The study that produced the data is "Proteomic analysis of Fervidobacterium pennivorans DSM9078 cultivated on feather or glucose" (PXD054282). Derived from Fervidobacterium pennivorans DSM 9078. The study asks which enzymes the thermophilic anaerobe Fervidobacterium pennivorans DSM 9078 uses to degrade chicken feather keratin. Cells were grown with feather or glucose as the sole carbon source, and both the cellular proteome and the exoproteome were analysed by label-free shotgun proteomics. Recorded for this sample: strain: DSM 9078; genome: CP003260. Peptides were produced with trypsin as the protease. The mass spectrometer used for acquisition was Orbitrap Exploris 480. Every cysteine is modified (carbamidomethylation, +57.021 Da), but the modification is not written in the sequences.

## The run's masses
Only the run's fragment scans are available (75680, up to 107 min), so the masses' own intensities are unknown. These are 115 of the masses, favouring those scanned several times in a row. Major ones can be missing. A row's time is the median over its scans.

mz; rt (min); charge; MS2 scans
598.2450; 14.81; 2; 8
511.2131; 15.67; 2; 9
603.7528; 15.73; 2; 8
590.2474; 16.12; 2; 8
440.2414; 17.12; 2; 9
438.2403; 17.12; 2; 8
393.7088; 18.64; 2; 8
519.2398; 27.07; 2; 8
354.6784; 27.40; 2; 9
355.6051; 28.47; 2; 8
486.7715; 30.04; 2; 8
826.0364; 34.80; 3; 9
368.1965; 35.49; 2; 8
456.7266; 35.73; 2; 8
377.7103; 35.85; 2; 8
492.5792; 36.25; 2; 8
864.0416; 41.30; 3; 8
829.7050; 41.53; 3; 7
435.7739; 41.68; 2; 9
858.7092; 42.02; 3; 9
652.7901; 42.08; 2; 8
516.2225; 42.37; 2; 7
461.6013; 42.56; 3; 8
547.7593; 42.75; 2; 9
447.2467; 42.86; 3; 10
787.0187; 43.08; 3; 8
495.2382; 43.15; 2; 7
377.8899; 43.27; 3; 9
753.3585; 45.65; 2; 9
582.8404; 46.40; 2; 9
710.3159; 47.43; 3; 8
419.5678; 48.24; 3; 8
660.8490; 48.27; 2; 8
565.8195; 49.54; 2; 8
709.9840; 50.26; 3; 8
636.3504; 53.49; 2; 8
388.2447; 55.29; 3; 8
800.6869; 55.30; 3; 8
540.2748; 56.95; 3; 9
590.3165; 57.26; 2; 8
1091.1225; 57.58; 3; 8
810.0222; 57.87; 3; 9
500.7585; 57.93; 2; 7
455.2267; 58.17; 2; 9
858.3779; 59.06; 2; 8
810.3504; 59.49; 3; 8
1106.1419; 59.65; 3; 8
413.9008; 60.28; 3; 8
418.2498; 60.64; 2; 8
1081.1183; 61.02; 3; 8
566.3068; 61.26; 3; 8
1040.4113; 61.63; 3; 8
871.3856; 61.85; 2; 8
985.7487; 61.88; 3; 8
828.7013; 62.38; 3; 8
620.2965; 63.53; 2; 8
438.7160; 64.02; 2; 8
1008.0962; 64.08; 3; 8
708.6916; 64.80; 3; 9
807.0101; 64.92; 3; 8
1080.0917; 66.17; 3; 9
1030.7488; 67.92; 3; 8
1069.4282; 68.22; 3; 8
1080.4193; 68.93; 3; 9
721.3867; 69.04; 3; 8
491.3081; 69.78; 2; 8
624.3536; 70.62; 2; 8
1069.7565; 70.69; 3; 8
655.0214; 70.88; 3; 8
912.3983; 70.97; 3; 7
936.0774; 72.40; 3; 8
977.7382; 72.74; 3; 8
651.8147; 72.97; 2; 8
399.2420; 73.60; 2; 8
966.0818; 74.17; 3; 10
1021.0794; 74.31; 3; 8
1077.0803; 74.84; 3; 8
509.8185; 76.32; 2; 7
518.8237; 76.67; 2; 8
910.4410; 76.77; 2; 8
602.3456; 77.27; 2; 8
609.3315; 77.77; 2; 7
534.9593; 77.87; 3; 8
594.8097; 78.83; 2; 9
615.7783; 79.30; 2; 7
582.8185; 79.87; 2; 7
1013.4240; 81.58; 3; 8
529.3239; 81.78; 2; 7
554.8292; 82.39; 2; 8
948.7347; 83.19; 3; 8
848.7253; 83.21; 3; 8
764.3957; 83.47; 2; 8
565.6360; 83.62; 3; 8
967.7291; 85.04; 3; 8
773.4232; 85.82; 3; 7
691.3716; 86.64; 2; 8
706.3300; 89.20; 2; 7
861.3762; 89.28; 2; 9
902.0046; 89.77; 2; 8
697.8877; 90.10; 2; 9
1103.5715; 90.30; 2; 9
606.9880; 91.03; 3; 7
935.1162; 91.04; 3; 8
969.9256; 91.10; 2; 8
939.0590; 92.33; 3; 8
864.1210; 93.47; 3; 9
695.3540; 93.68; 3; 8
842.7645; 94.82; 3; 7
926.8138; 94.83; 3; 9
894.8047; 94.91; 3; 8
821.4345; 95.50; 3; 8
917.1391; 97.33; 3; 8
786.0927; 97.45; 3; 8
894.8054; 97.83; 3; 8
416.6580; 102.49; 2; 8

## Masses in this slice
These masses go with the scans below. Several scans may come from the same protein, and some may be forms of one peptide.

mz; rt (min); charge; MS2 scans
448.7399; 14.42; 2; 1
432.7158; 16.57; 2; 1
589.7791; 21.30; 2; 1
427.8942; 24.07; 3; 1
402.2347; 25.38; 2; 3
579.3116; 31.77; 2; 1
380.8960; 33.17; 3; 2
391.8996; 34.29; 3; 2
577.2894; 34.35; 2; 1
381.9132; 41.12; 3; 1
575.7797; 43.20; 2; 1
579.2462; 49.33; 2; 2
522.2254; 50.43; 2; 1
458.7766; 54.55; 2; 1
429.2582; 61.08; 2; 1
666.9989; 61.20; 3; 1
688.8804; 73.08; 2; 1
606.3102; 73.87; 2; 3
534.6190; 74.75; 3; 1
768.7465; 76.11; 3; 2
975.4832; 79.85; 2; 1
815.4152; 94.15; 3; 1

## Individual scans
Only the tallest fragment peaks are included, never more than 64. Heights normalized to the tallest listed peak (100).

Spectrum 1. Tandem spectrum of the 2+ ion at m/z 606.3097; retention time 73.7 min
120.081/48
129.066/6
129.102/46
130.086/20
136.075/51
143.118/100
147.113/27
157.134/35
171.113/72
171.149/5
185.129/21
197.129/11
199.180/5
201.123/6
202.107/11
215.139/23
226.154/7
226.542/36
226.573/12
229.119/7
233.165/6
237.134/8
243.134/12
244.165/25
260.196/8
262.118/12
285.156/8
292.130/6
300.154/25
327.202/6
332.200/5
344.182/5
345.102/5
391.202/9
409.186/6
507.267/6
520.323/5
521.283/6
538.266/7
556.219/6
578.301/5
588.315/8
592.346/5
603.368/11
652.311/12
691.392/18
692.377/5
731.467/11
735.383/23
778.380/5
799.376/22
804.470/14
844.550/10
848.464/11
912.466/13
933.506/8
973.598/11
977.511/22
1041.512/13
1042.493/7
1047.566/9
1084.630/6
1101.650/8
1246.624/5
Assignments:
147.113 y1
244.165 y2
391.202 y3
538.266 y4
652.311 y5
799.376 y6
912.466 y7
1041.512 y8
171.113 b2
300.154 b3
129.102 y1-H2O
130.086 y1-NH3
226.154 y2-H2O
327.202 y3-CH4SO
588.315 y5-CH4SO
735.383 y6-CH4SO
848.464 y7-CH4SO
977.511 y8-CH4SO
143.118 a2
409.186 int. FNF
556.219 int. FNFM[Oxidation]
120.081 F immonium
Potential peptides: {"AVEIFNFM[Oxidation]PK": "99%"}
Protein: Tetratricopeptide repeat protein (Ferpe_1284, H9UCX1)

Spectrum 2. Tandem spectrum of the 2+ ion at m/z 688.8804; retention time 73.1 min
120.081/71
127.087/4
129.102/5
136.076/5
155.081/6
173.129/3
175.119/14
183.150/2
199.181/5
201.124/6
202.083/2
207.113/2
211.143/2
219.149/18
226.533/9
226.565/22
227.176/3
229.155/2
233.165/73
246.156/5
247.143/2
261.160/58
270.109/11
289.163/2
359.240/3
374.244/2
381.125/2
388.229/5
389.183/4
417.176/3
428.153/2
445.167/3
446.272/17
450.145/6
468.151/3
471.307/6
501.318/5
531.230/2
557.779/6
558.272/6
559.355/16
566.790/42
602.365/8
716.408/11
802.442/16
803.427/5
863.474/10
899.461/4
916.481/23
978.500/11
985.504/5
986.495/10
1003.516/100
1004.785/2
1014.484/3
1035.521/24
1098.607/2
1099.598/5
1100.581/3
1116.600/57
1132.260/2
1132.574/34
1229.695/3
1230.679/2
Assignments:
175.119 y1
246.156 y2
359.240 y3
446.272 y4
559.355 y5
802.442 y7
916.481 y8
1003.516 y9
1116.600 y10
1229.695 y11
261.160 b2
374.244 b3
899.461 y8-NH3
985.504 y9-H2O
986.495 y9-NH3
233.165 a2
173.129 int. IS-CO
199.181 int. LI-CO
201.124 int. IS
202.083 int. SN
227.176 int. LI
445.167 int. SNNE
120.081 F immonium
Potential peptides: {"FLISNNEISLAR": "50%", "FLISNNELSLAR": "50%"}
These differ only by I and L, which have the same mass.
Protein: Tetratricopeptide repeat protein (Ferpe_1284, H9UCX1)

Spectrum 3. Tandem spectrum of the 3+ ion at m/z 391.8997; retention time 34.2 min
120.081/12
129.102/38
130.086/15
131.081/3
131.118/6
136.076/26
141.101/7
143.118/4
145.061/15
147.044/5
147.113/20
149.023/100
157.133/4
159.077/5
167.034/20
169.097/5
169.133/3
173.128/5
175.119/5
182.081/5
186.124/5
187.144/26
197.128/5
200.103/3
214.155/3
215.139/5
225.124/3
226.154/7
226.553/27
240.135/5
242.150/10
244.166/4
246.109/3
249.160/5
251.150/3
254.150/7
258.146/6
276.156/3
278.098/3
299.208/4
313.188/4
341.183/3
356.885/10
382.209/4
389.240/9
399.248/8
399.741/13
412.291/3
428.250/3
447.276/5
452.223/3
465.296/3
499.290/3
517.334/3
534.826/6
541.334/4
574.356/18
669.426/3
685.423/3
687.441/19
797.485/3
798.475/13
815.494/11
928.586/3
Assignments:
147.113 y1
276.156 y2
389.240 y3
517.334 y4
574.356 y5
687.441 y6
815.494 y7
928.586 y8
145.061 b2
246.109 b3
129.102 y1-H2O
130.086 y1-NH3
258.146 y2-H2O
669.426 y6-H2O
797.485 y7-H2O
798.475 y7-NH3
399.248 y7-H2O²⁺
399.741 y7-NH3²⁺
534.826 y10-H2O²⁺
341.183 b4-H2O
299.208 int. LGK
412.291 int. LGKL
428.250 int. GKLE
Potential peptides: {"SGTLQLGKLEK": "99%"}
Protein: Tetratricopeptide repeat protein (Ferpe_1284, H9UCX1)

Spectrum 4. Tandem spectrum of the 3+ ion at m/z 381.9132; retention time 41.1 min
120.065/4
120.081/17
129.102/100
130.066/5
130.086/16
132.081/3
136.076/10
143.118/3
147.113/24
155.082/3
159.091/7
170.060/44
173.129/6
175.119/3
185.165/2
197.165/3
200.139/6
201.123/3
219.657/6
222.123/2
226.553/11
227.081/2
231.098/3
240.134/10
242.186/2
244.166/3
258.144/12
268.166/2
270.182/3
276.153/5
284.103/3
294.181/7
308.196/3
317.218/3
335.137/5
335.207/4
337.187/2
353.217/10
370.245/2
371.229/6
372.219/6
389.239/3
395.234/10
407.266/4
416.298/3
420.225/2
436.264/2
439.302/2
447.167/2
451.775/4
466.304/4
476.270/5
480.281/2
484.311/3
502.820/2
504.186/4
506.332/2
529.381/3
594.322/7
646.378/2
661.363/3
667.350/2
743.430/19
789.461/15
Assignments:
147.113 y1
294.181 y2
789.461 y6
395.234 y6²⁺
451.775 y7²⁺
242.186 b2
129.102 y1-H2O
130.086 y1-NH3
120.081 F immonium
Potential peptides: {"IKIPLREFK": "65%"}
Protein: Family 31 glycosyl hydrolase, alpha-glucosidase (Ferpe_1231, H9UCS6), if the peptide is right

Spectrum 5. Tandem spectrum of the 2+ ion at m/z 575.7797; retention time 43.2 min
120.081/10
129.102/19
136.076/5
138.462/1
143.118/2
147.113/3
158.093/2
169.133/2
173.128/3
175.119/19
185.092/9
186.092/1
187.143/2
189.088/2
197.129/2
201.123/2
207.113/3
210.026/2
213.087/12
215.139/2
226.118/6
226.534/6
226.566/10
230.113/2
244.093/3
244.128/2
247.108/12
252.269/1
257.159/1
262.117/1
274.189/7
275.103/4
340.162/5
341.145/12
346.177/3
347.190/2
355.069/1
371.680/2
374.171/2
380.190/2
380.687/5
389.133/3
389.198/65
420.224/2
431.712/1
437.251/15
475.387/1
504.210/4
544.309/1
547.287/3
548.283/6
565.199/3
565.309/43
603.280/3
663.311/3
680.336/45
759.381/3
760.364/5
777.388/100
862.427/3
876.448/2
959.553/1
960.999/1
Assignments: no ion series assigned
Potential peptides: none found

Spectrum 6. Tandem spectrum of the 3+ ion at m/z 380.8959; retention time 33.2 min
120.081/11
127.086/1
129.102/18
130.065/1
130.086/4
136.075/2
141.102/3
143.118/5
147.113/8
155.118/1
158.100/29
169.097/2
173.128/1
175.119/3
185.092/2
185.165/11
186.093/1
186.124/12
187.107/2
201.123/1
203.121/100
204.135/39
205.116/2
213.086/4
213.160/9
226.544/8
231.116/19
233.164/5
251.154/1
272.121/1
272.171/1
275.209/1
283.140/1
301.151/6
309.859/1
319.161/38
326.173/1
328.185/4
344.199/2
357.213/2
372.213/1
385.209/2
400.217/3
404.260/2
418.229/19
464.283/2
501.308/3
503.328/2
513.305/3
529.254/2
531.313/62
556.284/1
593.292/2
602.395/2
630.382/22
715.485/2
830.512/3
Assignments:
175.119 y1
404.260 y3
503.328 y4
602.395 y5
715.485 y6
830.512 y7
464.283 y8²⁺
309.859 y8³⁺
186.124 a2
Potential peptides: {"NVPDIVVTKR": "90%"}
Protein: Family 31 glycosyl hydrolase, alpha-glucosidase (Ferpe_1231, H9UCS6)
Probably co-isolated: MVLVDGK [z=2] - y1 147.113, y2 204.135, b2 231.116, y3 319.161, b3 344.199, y4 418.229, y5 531.313, y6 630.382

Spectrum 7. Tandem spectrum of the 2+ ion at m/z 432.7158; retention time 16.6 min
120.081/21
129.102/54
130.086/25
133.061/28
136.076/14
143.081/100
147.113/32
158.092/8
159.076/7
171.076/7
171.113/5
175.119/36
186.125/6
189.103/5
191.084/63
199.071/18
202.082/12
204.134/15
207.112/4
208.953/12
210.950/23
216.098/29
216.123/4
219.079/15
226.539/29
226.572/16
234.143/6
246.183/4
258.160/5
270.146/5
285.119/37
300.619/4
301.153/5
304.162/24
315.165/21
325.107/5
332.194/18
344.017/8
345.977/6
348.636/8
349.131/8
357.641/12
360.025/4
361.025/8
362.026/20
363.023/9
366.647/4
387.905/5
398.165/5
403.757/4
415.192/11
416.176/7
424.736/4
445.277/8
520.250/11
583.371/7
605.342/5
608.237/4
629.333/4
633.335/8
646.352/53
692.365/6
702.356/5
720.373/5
Assignments:
147.113 y1
204.134 y2
332.194 y3
445.277 y4
646.352 y6
219.079 b2
129.102 y1-H2O
130.086 y1-NH3
186.125 y2-H2O
315.165 y3-NH3
191.084 a2
Potential peptides: {"SMSNLQGK": "98%"}
Protein: Tetratricopeptide repeat protein (Ferpe_1284, H9UCX1)

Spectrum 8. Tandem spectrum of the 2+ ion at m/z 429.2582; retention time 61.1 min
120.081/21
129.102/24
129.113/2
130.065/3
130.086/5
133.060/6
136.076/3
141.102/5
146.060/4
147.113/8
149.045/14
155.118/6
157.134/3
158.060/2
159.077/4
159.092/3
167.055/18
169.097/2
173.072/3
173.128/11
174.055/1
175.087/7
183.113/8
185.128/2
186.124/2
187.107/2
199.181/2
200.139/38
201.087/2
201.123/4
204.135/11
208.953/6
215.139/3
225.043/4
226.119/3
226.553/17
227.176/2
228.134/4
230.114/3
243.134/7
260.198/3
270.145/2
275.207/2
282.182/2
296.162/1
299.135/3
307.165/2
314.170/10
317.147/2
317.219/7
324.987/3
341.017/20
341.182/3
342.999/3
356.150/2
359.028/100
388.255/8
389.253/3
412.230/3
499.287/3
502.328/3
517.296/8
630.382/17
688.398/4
Assignments:
147.113 y1
204.135 y2
317.219 y3
388.255 y4
517.296 y5
630.382 y6
228.134 b2
129.102 y1-H2O
130.086 y1-NH3
186.124 y2-H2O
187.107 y2-NH3
499.287 y5-H2O
200.139 a2
296.162 int. LEA-H2O
314.170 int. LEA
Potential peptides: {"NILEALGK": "95%"}
Protein: Tetratricopeptide repeat protein (Ferpe_1284, H9UCX1)

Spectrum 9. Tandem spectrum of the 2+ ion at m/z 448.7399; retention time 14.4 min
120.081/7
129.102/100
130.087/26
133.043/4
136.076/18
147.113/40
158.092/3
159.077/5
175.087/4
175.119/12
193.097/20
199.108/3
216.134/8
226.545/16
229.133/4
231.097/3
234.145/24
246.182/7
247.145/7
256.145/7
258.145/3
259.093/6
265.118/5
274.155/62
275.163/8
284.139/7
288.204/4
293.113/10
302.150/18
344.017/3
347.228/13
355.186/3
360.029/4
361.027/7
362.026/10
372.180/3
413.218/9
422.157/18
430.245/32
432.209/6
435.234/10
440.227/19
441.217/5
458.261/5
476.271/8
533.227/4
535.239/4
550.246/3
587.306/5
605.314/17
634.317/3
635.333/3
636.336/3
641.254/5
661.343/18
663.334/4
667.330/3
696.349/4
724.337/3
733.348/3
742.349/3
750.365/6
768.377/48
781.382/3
Assignments:
147.113 y1
234.145 y2
347.228 y3
476.271 y4
605.314 y5
768.377 y6
550.246 b4
663.334 b5
750.365 b6
129.102 y1-H2O
130.087 y1-NH3
216.134 y2-H2O
458.261 y4-H2O
587.306 y5-H2O
274.155 b2-H2O
533.227 b4-NH3
733.348 b6-NH3
440.227 parent-NH3²⁺
231.097 int. EE-CO
259.093 int. EE
265.118 int. YE-CO
293.113 int. YE
422.157 int. YEE
535.239 int. YEEL
136.076 Y immonium
Potential peptides: {"KYEELSK": "99%"}
Protein: Tetratricopeptide repeat protein (Ferpe_1284, H9UCX1)

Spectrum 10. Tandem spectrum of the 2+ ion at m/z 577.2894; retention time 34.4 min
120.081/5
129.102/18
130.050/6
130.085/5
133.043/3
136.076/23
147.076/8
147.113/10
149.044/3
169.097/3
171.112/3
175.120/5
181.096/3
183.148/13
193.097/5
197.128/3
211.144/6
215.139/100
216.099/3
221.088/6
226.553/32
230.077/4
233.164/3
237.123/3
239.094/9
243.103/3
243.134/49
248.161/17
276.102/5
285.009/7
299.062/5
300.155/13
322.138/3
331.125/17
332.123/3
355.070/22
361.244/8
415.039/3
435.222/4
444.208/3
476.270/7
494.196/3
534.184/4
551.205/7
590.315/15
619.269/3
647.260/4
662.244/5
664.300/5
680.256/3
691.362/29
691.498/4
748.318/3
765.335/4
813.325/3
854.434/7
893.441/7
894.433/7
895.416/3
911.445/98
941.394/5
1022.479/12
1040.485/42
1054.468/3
Assignments:
147.113 y1
248.161 y2
361.244 y3
476.270 y4
590.315 y5
691.362 y6
911.445 y8
1040.485 y9
243.134 b2
300.155 b3
129.102 y1-H2O
130.085 y1-NH3
893.441 y8-H2O
1022.479 y9-H2O
215.139 a2
216.099 int. TN
230.077 int. ND
322.138 int. GYT
331.125 int. TND
444.208 int. TNDI
136.076 Y immonium
Potential peptides: {"IEGYTNDITK": "99%"}
Protein: Tetratricopeptide repeat protein (Ferpe_1284, H9UCX1)

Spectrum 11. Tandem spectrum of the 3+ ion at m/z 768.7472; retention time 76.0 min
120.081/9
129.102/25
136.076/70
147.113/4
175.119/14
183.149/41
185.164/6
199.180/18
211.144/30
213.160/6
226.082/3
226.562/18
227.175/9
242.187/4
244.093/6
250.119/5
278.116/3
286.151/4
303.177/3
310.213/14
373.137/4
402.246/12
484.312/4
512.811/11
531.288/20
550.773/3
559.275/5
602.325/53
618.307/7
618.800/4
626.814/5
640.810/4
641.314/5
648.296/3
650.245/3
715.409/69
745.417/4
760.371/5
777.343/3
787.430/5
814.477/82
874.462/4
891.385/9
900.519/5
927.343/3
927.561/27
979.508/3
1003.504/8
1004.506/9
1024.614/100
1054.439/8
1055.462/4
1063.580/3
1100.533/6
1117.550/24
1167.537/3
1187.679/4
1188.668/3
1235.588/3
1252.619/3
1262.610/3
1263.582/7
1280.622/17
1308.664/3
Assignments:
175.119 y1
303.177 y2
402.246 y3
531.288 y4
602.325 y5
715.409 y6
814.477 y7
927.561 y8
1024.614 y9
512.811 y9²⁺
1187.679 y10
227.175 b2
484.312 b4
745.417 b6
874.462 b7
1003.504 b8
1117.550 b9
559.275 b9²⁺
1280.622 b10
640.810 b10²⁺
286.151 y2-NH3
1100.533 b9-NH3
1262.610 b10-H2O
1263.582 b10-NH3
199.180 a2
1252.619 a10
183.149 int. PI-CO
185.164 int. IV-CO
211.144 int. PI
213.160 int. IV
226.082 int. NE-H2O
242.187 int. LK
244.093 int. NE
250.119 int. NY-CO
278.116 int. NY
310.213 int. PIV
373.137 int. NEE
120.081 F immonium
136.076 Y immonium
641.314 b10²⁺ isotope
1004.506 b8 isotope
Potential peptides: {"ILKEFNEENYPIVIAEVQR": "99%"}
Protein: Tetratricopeptide repeat protein (Ferpe_1284, H9UCX1)
Probably co-isolated: QTMNYLEAGIELR [z=2] - y7 787.430, y8 900.519, y9 1063.580, y11 1308.664

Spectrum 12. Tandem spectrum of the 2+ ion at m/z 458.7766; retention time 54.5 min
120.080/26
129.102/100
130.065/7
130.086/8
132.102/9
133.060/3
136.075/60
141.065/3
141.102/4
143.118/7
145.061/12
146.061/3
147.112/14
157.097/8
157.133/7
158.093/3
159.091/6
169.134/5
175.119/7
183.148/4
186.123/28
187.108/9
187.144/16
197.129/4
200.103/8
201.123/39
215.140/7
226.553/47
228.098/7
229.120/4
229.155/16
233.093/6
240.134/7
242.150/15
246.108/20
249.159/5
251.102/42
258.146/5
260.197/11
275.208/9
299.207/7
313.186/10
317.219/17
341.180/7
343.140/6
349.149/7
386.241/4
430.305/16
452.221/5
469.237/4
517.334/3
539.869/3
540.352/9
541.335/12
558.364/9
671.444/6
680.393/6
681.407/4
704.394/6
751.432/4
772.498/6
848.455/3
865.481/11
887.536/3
Relative to scan 3, the neutral mass is about 257.14 Da lighter. Shared peaks include scan 3's b2 and b3. Shifted by that mass: scan 3's y3 to 132.102 (y1 here), y4 to 260.197 (y2 here), y5 to 317.219 (y3 here), y6 to 430.305 (y4 here), y7 to 558.364 (y5 here).
Assignments:
132.102 y1
260.197 y2
317.219 y3
430.305 y4
558.364 y5
671.444 y6
772.498 y7
145.061 b2
246.108 b3
299.207 y3-H2O
541.335 y5-NH3
228.098 b3-H2O
341.180 b4-H2O
469.237 b5-H2O
Potential peptides: {"SGTLQLGKL": "99%"}
Protein: Tetratricopeptide repeat protein (Ferpe_1284, H9UCX1)

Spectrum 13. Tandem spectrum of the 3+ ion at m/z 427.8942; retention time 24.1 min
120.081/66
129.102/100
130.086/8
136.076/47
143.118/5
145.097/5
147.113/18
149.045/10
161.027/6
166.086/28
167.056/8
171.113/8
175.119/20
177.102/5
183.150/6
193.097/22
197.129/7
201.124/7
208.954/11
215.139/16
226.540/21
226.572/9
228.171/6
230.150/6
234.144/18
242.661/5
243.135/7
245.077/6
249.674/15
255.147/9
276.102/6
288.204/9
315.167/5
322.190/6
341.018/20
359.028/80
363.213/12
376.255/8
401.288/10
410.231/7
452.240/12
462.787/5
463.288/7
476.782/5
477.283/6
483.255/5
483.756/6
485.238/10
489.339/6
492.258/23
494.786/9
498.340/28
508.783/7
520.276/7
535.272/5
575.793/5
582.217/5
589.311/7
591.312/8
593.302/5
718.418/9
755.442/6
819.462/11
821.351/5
Against scan 10, the neutral mass is about 128.10 Da heavier. Recurring here: scan 10's b2 and y1. Moved by the same mass: that scan's y2 to 376.255 (y3 here), y3 to 489.339 (y4 here), y5 to 718.418 (y6 here), y6 to 819.462 (y7 here).
Assignments:
147.113 y1
376.255 y3
489.339 y4
718.418 y6
819.462 y7
410.231 y7²⁺
520.276 y9²⁺
243.135 b2
129.102 y1-H2O
130.086 y1-NH3
483.255 y8-NH3²⁺
575.793 y10-H2O²⁺
215.139 a2
136.076 Y immonium
483.756 y8-NH3²⁺ isotope
Potential peptides: {"IEGYTNDITKK": "99%"}
Protein: Tetratricopeptide repeat protein (Ferpe_1284, H9UCX1)

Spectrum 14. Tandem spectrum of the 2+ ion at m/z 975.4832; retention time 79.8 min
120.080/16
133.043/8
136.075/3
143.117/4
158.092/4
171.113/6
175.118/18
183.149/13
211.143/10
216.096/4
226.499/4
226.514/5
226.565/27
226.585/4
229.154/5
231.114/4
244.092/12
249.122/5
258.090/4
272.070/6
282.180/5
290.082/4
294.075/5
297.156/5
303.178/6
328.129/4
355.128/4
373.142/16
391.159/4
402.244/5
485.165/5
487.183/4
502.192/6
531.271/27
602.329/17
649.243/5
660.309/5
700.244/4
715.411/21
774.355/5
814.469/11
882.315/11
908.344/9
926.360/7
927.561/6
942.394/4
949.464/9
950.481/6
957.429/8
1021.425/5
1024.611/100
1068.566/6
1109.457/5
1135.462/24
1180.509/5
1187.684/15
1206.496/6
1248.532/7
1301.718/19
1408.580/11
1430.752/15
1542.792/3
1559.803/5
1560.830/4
Relative to scan 11, this peptide measures about 354.27 Da lighter. Shared peaks include scan 11's y2, y3, y5, y6, y7, y8, y9 and y10. Shifted by that mass: that scan's b6 to 391.159 (b3 here), b8 to 649.243 (b5 here), b10 to 926.360 (b7 here).
Assignments:
175.118 y1
303.178 y2
402.244 y3
602.329 y5
715.411 y6
814.469 y7
927.561 y8
1024.611 y9
1187.684 y10
1301.718 y11
1430.752 y12
1559.803 y13
391.159 b3
649.243 b5
926.360 b7
158.092 y1-NH3
1542.792 y13-NH3
502.192 b4-H2O
908.344 b7-H2O
249.122 a2
183.149 int. PI-CO
211.143 int. PI
216.096 int. NE-CO
244.092 int. NE
120.080 F immonium
136.075 Y immonium
Potential peptides: {"EFNEENYPIVIAEVQR": "99%"}
Protein: Tetratricopeptide repeat protein (Ferpe_1284, H9UCX1)

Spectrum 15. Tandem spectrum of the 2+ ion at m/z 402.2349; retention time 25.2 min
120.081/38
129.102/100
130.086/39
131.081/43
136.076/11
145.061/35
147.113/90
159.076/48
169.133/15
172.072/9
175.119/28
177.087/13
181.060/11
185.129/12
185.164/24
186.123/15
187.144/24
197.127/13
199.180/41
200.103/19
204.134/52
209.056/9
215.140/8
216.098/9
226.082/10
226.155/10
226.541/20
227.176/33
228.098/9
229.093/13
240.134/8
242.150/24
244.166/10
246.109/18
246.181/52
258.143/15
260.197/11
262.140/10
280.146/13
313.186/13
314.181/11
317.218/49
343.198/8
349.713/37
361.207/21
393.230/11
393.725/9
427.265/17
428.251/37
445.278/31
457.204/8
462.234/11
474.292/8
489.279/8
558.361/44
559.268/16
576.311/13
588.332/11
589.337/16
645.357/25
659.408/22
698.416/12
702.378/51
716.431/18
Against scan 12, this peptide measures about 113.08 Da lighter. Shared peaks include scan 12's b2 and b3. Shifted by that mass: scan 12's y2 to 147.113 (y1 here), y3 to 204.134 (y2 here), y4 to 317.218 (y3 here), y5 to 445.278 (y4 here), y6 to 558.361 (y5 here).
Assignments:
147.113 y1
204.134 y2
317.218 y3
445.278 y4
558.361 y5
659.408 y6
716.431 y7
145.061 b2
246.109 b3
129.102 y1-H2O
130.086 y1-NH3
186.123 y2-H2O
427.265 y4-H2O
428.251 y4-NH3
698.416 y7-H2O
349.713 y7-H2O²⁺
228.098 b3-H2O
393.230 parent-H2O²⁺
393.725 parent-NH3²⁺
343.198 int. TLQ
Potential peptides: {"SGTLQLGK": "99%"}
Protein: Tetratricopeptide repeat protein (Ferpe_1284, H9UCX1)

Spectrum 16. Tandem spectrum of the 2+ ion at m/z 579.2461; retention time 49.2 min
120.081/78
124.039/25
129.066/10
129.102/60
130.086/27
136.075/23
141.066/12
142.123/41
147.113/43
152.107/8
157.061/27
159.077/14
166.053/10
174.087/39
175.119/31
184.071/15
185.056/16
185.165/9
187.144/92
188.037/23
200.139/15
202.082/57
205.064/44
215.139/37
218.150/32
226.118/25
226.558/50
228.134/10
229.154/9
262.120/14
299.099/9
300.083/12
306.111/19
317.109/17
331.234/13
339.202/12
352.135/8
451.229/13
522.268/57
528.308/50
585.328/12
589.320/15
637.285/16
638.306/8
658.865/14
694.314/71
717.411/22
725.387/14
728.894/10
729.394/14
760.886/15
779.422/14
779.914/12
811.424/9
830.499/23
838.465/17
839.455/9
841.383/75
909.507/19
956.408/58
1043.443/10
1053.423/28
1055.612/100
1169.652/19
Assignments:
175.119 y1
451.229 y3
522.268 y4
694.314 y6
841.383 y7
956.408 y8
1043.443 y9
202.082 b2
317.109 b3
184.071 b2-H2O
185.056 b2-NH3
299.099 b3-H2O
300.083 b3-NH3
174.087 a2
120.081 F immonium
Potential peptides: {"NSDFGDAFER": "99%"}
Protein: Tetratricopeptide repeat protein (Ferpe_1284, H9UCX1)
Probably co-isolated: ITGM[Oxidation]FNPQLKEELAK [z=3] - y1 147.113, b2 215.139, y2 218.150, y3 331.234, y5 589.320, y6 717.411, y7 830.499, y9 1055.612, y10 1169.652

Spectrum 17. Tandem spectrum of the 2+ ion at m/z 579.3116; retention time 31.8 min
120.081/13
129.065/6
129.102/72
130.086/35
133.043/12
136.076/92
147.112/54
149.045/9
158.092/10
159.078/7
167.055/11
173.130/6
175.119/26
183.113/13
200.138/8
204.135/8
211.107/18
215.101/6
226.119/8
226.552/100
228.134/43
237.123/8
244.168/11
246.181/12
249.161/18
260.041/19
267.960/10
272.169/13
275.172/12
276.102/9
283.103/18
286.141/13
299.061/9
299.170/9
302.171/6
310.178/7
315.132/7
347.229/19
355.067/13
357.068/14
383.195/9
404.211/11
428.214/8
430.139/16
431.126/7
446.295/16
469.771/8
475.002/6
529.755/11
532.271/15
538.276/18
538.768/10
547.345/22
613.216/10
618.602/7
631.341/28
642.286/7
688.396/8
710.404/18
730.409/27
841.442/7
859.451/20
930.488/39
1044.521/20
Assignments:
147.112 y1
204.135 y2
275.172 y3
404.211 y4
532.271 y5
631.341 y6
730.409 y7
859.451 y8
930.488 y9
1044.521 y10
228.134 b2
299.170 b3
428.214 b4
129.102 y1-H2O
130.086 y1-NH3
841.442 y8-H2O
211.107 b2-NH3
200.138 a2
315.132 int. NAE
Potential peptides: {"INAEVVQEAGK": "99%"}
Protein: Family 31 glycosyl hydrolase, alpha-glucosidase (Ferpe_1231, H9UCS6)
Probably co-isolated: EGNM[Oxidation]YTVTVK [z=2] - y2 246.181, y3 347.229, y4 446.295, y5 547.345, y6 710.404

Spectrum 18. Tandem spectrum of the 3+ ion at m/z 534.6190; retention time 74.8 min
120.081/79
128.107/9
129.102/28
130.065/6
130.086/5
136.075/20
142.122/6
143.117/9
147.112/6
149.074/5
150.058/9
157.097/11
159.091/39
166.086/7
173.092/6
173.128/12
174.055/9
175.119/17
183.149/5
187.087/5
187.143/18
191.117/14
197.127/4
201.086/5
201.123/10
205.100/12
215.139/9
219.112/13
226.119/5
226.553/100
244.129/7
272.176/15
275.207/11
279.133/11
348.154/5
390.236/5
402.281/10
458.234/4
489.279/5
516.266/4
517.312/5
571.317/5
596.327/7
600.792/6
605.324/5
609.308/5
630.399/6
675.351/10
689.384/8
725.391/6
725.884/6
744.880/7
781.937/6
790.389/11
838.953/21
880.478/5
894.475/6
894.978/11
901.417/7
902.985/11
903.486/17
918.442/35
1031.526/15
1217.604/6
Assignments:
175.119 y1
489.279 y4
675.351 y5
790.389 y6
918.442 y7
1031.526 y8
516.266 y8²⁺
1217.604 y9
609.308 y9²⁺
744.880 y12²⁺
215.139 b2
571.317 b5
901.417 y7-NH3
600.792 y9-NH3²⁺
197.127 b2-H2O
187.143 a2
159.091 W immonium
Potential peptides: {"ITGLWIQDWEGKR": "99%"}
Protein: Family 31 glycosyl hydrolase, alpha-glucosidase (Ferpe_1231, H9UCS6)

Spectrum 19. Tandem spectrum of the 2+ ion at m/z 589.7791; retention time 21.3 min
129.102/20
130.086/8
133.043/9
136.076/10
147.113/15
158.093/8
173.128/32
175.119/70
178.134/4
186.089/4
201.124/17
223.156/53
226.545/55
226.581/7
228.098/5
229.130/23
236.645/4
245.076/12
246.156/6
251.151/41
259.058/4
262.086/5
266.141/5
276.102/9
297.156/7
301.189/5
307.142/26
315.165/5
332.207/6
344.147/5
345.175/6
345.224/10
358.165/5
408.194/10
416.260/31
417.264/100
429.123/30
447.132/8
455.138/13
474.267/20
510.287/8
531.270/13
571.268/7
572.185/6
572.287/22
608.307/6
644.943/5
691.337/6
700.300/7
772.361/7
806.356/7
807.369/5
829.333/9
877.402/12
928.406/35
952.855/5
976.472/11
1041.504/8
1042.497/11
Assignments:
147.113 y1
307.142 y2
408.194 y3
700.300 y5
829.333 y6
928.406 y7
1041.504 y8
251.151 b2
608.307 b5
129.102 y1-H2O
130.086 y1-NH3
332.207 b3-H2O
223.156 a2
133.043 C(cam) immonium
136.076 Y immonium
Potential peptides: {"HLVEEYTCK": "99%"}
Protein: Family 31 glycosyl hydrolase, alpha-glucosidase (Ferpe_1231, H9UCS6)

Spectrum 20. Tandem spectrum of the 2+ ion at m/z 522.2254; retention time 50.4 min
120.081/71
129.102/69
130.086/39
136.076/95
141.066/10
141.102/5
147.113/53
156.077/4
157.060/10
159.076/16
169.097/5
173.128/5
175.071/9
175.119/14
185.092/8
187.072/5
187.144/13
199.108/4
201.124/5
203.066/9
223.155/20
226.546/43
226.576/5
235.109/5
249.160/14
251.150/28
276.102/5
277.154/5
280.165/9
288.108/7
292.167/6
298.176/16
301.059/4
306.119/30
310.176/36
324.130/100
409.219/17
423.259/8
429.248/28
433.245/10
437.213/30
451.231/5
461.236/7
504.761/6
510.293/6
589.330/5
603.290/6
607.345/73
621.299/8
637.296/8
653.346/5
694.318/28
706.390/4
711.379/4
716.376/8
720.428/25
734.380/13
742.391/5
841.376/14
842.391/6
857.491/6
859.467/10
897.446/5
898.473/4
Relative to scan 16, this peptide measures about 114.04 Da lighter. Recurring here: that scan's y1, y3, y6 and y7. Moved by the same mass: scan 16's b3 to 203.066 (b2 here).
Assignments:
175.119 y1
451.231 y3
637.296 y5
694.318 y6
841.376 y7
203.066 b2
175.071 a2
120.081 F immonium
Potential peptides: {"SDFGDAFER": "80%"}
Protein: Tetratricopeptide repeat protein (Ferpe_1284, H9UCX1), if the peptide is right

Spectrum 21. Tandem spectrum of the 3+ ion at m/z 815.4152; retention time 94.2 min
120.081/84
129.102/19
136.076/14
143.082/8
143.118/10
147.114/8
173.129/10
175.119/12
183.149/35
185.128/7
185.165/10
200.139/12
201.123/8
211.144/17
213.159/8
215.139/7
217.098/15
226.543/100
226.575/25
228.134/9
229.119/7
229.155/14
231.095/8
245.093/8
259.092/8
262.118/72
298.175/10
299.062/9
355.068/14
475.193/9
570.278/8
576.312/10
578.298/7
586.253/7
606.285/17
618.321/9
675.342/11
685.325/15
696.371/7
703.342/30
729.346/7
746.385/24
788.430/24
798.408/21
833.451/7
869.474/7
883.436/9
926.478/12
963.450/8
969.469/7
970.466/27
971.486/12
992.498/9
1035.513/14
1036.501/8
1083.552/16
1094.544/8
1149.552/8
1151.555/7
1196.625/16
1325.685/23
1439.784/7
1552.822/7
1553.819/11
Assignments:
175.119 y1
746.385 y6
883.436 y7
970.466 y8
1083.552 y9
1196.625 y10
1325.685 y11
1552.822 y13
833.451 y14²⁺
926.478 y16²⁺
1035.513 y18²⁺
262.118 b2
729.346 y6-NH3
245.093 b2-NH3
120.081 F immonium
1553.819 y13 isotope
Potential peptides: {"FNISMDALNIEILSHSEQLNR": "99%"}
Protein: Family 31 glycosyl hydrolase, alpha-glucosidase (Ferpe_1231, H9UCS6)

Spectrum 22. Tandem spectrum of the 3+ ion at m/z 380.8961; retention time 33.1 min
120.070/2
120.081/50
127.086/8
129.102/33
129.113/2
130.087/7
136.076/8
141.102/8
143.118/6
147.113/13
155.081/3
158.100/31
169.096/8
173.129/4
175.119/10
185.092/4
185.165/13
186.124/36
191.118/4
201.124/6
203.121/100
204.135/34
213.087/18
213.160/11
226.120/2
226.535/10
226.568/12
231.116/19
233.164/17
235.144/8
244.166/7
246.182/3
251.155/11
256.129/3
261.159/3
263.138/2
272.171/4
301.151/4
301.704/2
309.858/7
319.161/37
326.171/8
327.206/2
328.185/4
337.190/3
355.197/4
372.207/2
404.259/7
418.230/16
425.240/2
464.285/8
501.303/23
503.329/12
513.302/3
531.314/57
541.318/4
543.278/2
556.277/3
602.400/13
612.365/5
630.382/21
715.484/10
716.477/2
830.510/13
The same precursor as scan 6 and at about the same time. Shared peaks include that scan's y1, y3, y4, y5, y6, y7, y8²⁺ and y8³⁺.
Assignments:
175.119 y1
404.259 y3
503.329 y4
602.400 y5
301.704 y5²⁺
715.484 y6
830.510 y7
464.285 y8²⁺
309.858 y8³⁺
186.124 a2
129.113 R immonium
Potential peptides: {"NVPDIVVTKR": "90%"}
Protein: Family 31 glycosyl hydrolase, alpha-glucosidase (Ferpe_1231, H9UCS6)
Probably co-isolated: MVLVDGK [z=2] - y1 147.113, y2 204.135, b2 231.116, y3 319.161, y4 418.230, y5 531.314, y6 630.382

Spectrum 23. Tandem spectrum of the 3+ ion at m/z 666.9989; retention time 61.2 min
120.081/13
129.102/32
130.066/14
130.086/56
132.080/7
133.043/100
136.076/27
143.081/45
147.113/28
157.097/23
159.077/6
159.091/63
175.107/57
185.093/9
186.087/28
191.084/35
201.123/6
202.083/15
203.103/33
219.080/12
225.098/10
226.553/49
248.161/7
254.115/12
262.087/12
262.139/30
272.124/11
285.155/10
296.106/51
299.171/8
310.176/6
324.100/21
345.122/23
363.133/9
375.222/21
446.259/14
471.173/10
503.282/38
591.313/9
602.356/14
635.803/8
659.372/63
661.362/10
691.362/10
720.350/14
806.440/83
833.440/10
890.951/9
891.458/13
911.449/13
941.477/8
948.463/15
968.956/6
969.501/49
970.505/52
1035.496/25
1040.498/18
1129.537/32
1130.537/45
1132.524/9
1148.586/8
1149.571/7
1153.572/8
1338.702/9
Against scan 10, this peptide measures about 845.41 Da heavier. Recurring here: that scan's y1, y2, y6, y8 and y9.
Assignments:
147.113 y1
248.161 y2
691.362 y6
911.449 y8
1040.498 y9
1153.572 y10
1338.702 y12
890.951 y16²⁺
219.080 b2
129.102 y1-H2O
130.086 y1-NH3
191.084 a2
136.076 Y immonium
891.458 y16²⁺ isotope
Potential peptides: {"SMSNLQGKIEGYTNDITK": "90%"}
Protein: Tetratricopeptide repeat protein (Ferpe_1284, H9UCX1)
Probably co-isolated: TTCYFGVGAIDK [z=2] - b2 203.103, y2 262.139, b3 363.133, y3 375.222, y4 446.259, y5 503.282, y7 659.372, y8 806.440, y9 969.501, y10 1129.537

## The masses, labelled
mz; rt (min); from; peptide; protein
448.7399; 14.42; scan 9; KYEELSK; Tetratricopeptide repeat protein (H9UCX1)
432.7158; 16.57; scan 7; SMSNLQGK; Tetratricopeptide repeat protein (H9UCX1)
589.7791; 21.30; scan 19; HLVEEYTCK; Family 31 glycosyl hydrolase, alpha-glucosidase (H9UCS6)
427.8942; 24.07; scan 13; IEGYTNDITKK; Tetratricopeptide repeat protein (H9UCX1)
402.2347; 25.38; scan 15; SGTLQLGK; Tetratricopeptide repeat protein (H9UCX1)
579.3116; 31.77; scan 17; INAEVVQEAGK; Family 31 glycosyl hydrolase, alpha-glucosidase (H9UCS6)
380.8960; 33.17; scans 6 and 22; NVPDIVVTKR; Family 31 glycosyl hydrolase, alpha-glucosidase (H9UCS6)
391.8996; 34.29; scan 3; SGTLQLGKLEK; Tetratricopeptide repeat protein (H9UCX1)
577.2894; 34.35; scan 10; IEGYTNDITK; Tetratricopeptide repeat protein (H9UCX1)
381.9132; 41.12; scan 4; IKIPLREFK (uncertain); Family 31 glycosyl hydrolase, alpha-glucosidase (H9UCS6), if the peptide is right
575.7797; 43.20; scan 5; unknown; -
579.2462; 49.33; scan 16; NSDFGDAFER; Tetratricopeptide repeat protein (H9UCX1)
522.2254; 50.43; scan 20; SDFGDAFER (uncertain); Tetratricopeptide repeat protein (H9UCX1), if the peptide is right
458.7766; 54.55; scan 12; SGTLQLGKL; Tetratricopeptide repeat protein (H9UCX1)
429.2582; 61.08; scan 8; NILEALGK; Tetratricopeptide repeat protein (H9UCX1)
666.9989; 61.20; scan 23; SMSNLQGKIEGYTNDITK; Tetratricopeptide repeat protein (H9UCX1)
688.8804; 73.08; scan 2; FLISNNEISLAR (I or L uncertain); Tetratricopeptide repeat protein (H9UCX1)
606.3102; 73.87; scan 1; AVEIFNFM[Oxidation]PK; Tetratricopeptide repeat protein (H9UCX1)
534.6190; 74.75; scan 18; ITGLWIQDWEGKR; Family 31 glycosyl hydrolase, alpha-glucosidase (H9UCS6)
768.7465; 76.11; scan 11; ILKEFNEENYPIVIAEVQR; Tetratricopeptide repeat protein (H9UCX1)
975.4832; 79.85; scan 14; EFNEENYPIVIAEVQR; Tetratricopeptide repeat protein (H9UCX1)
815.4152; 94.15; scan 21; FNISMDALNIEILSHSEQLNR; Family 31 glycosyl hydrolase, alpha-glucosidase (H9UCS6)

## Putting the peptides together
- Scans 1, 2, 3, 7, 8, 9, 10, 11, 12, 13, 14, 15, 16 and 23: 14 peptides of Tetratricopeptide repeat protein (Ferpe_1284, H9UCX1). These scans cover residues 5-14, 25-44, 63-72, 99-117 and 201-236 of its 697 residues. Scan 20 may belong here too.
- Scans 6, 17, 18, 19, 21 and 22: 5 peptides of Family 31 glycosyl hydrolase, alpha-glucosidase (Ferpe_1231, H9UCS6). These scans cover residues 84-104, 270-282, 424-434, 502-511 and 569-577 of its 673 residues. Scan 4 may belong here too.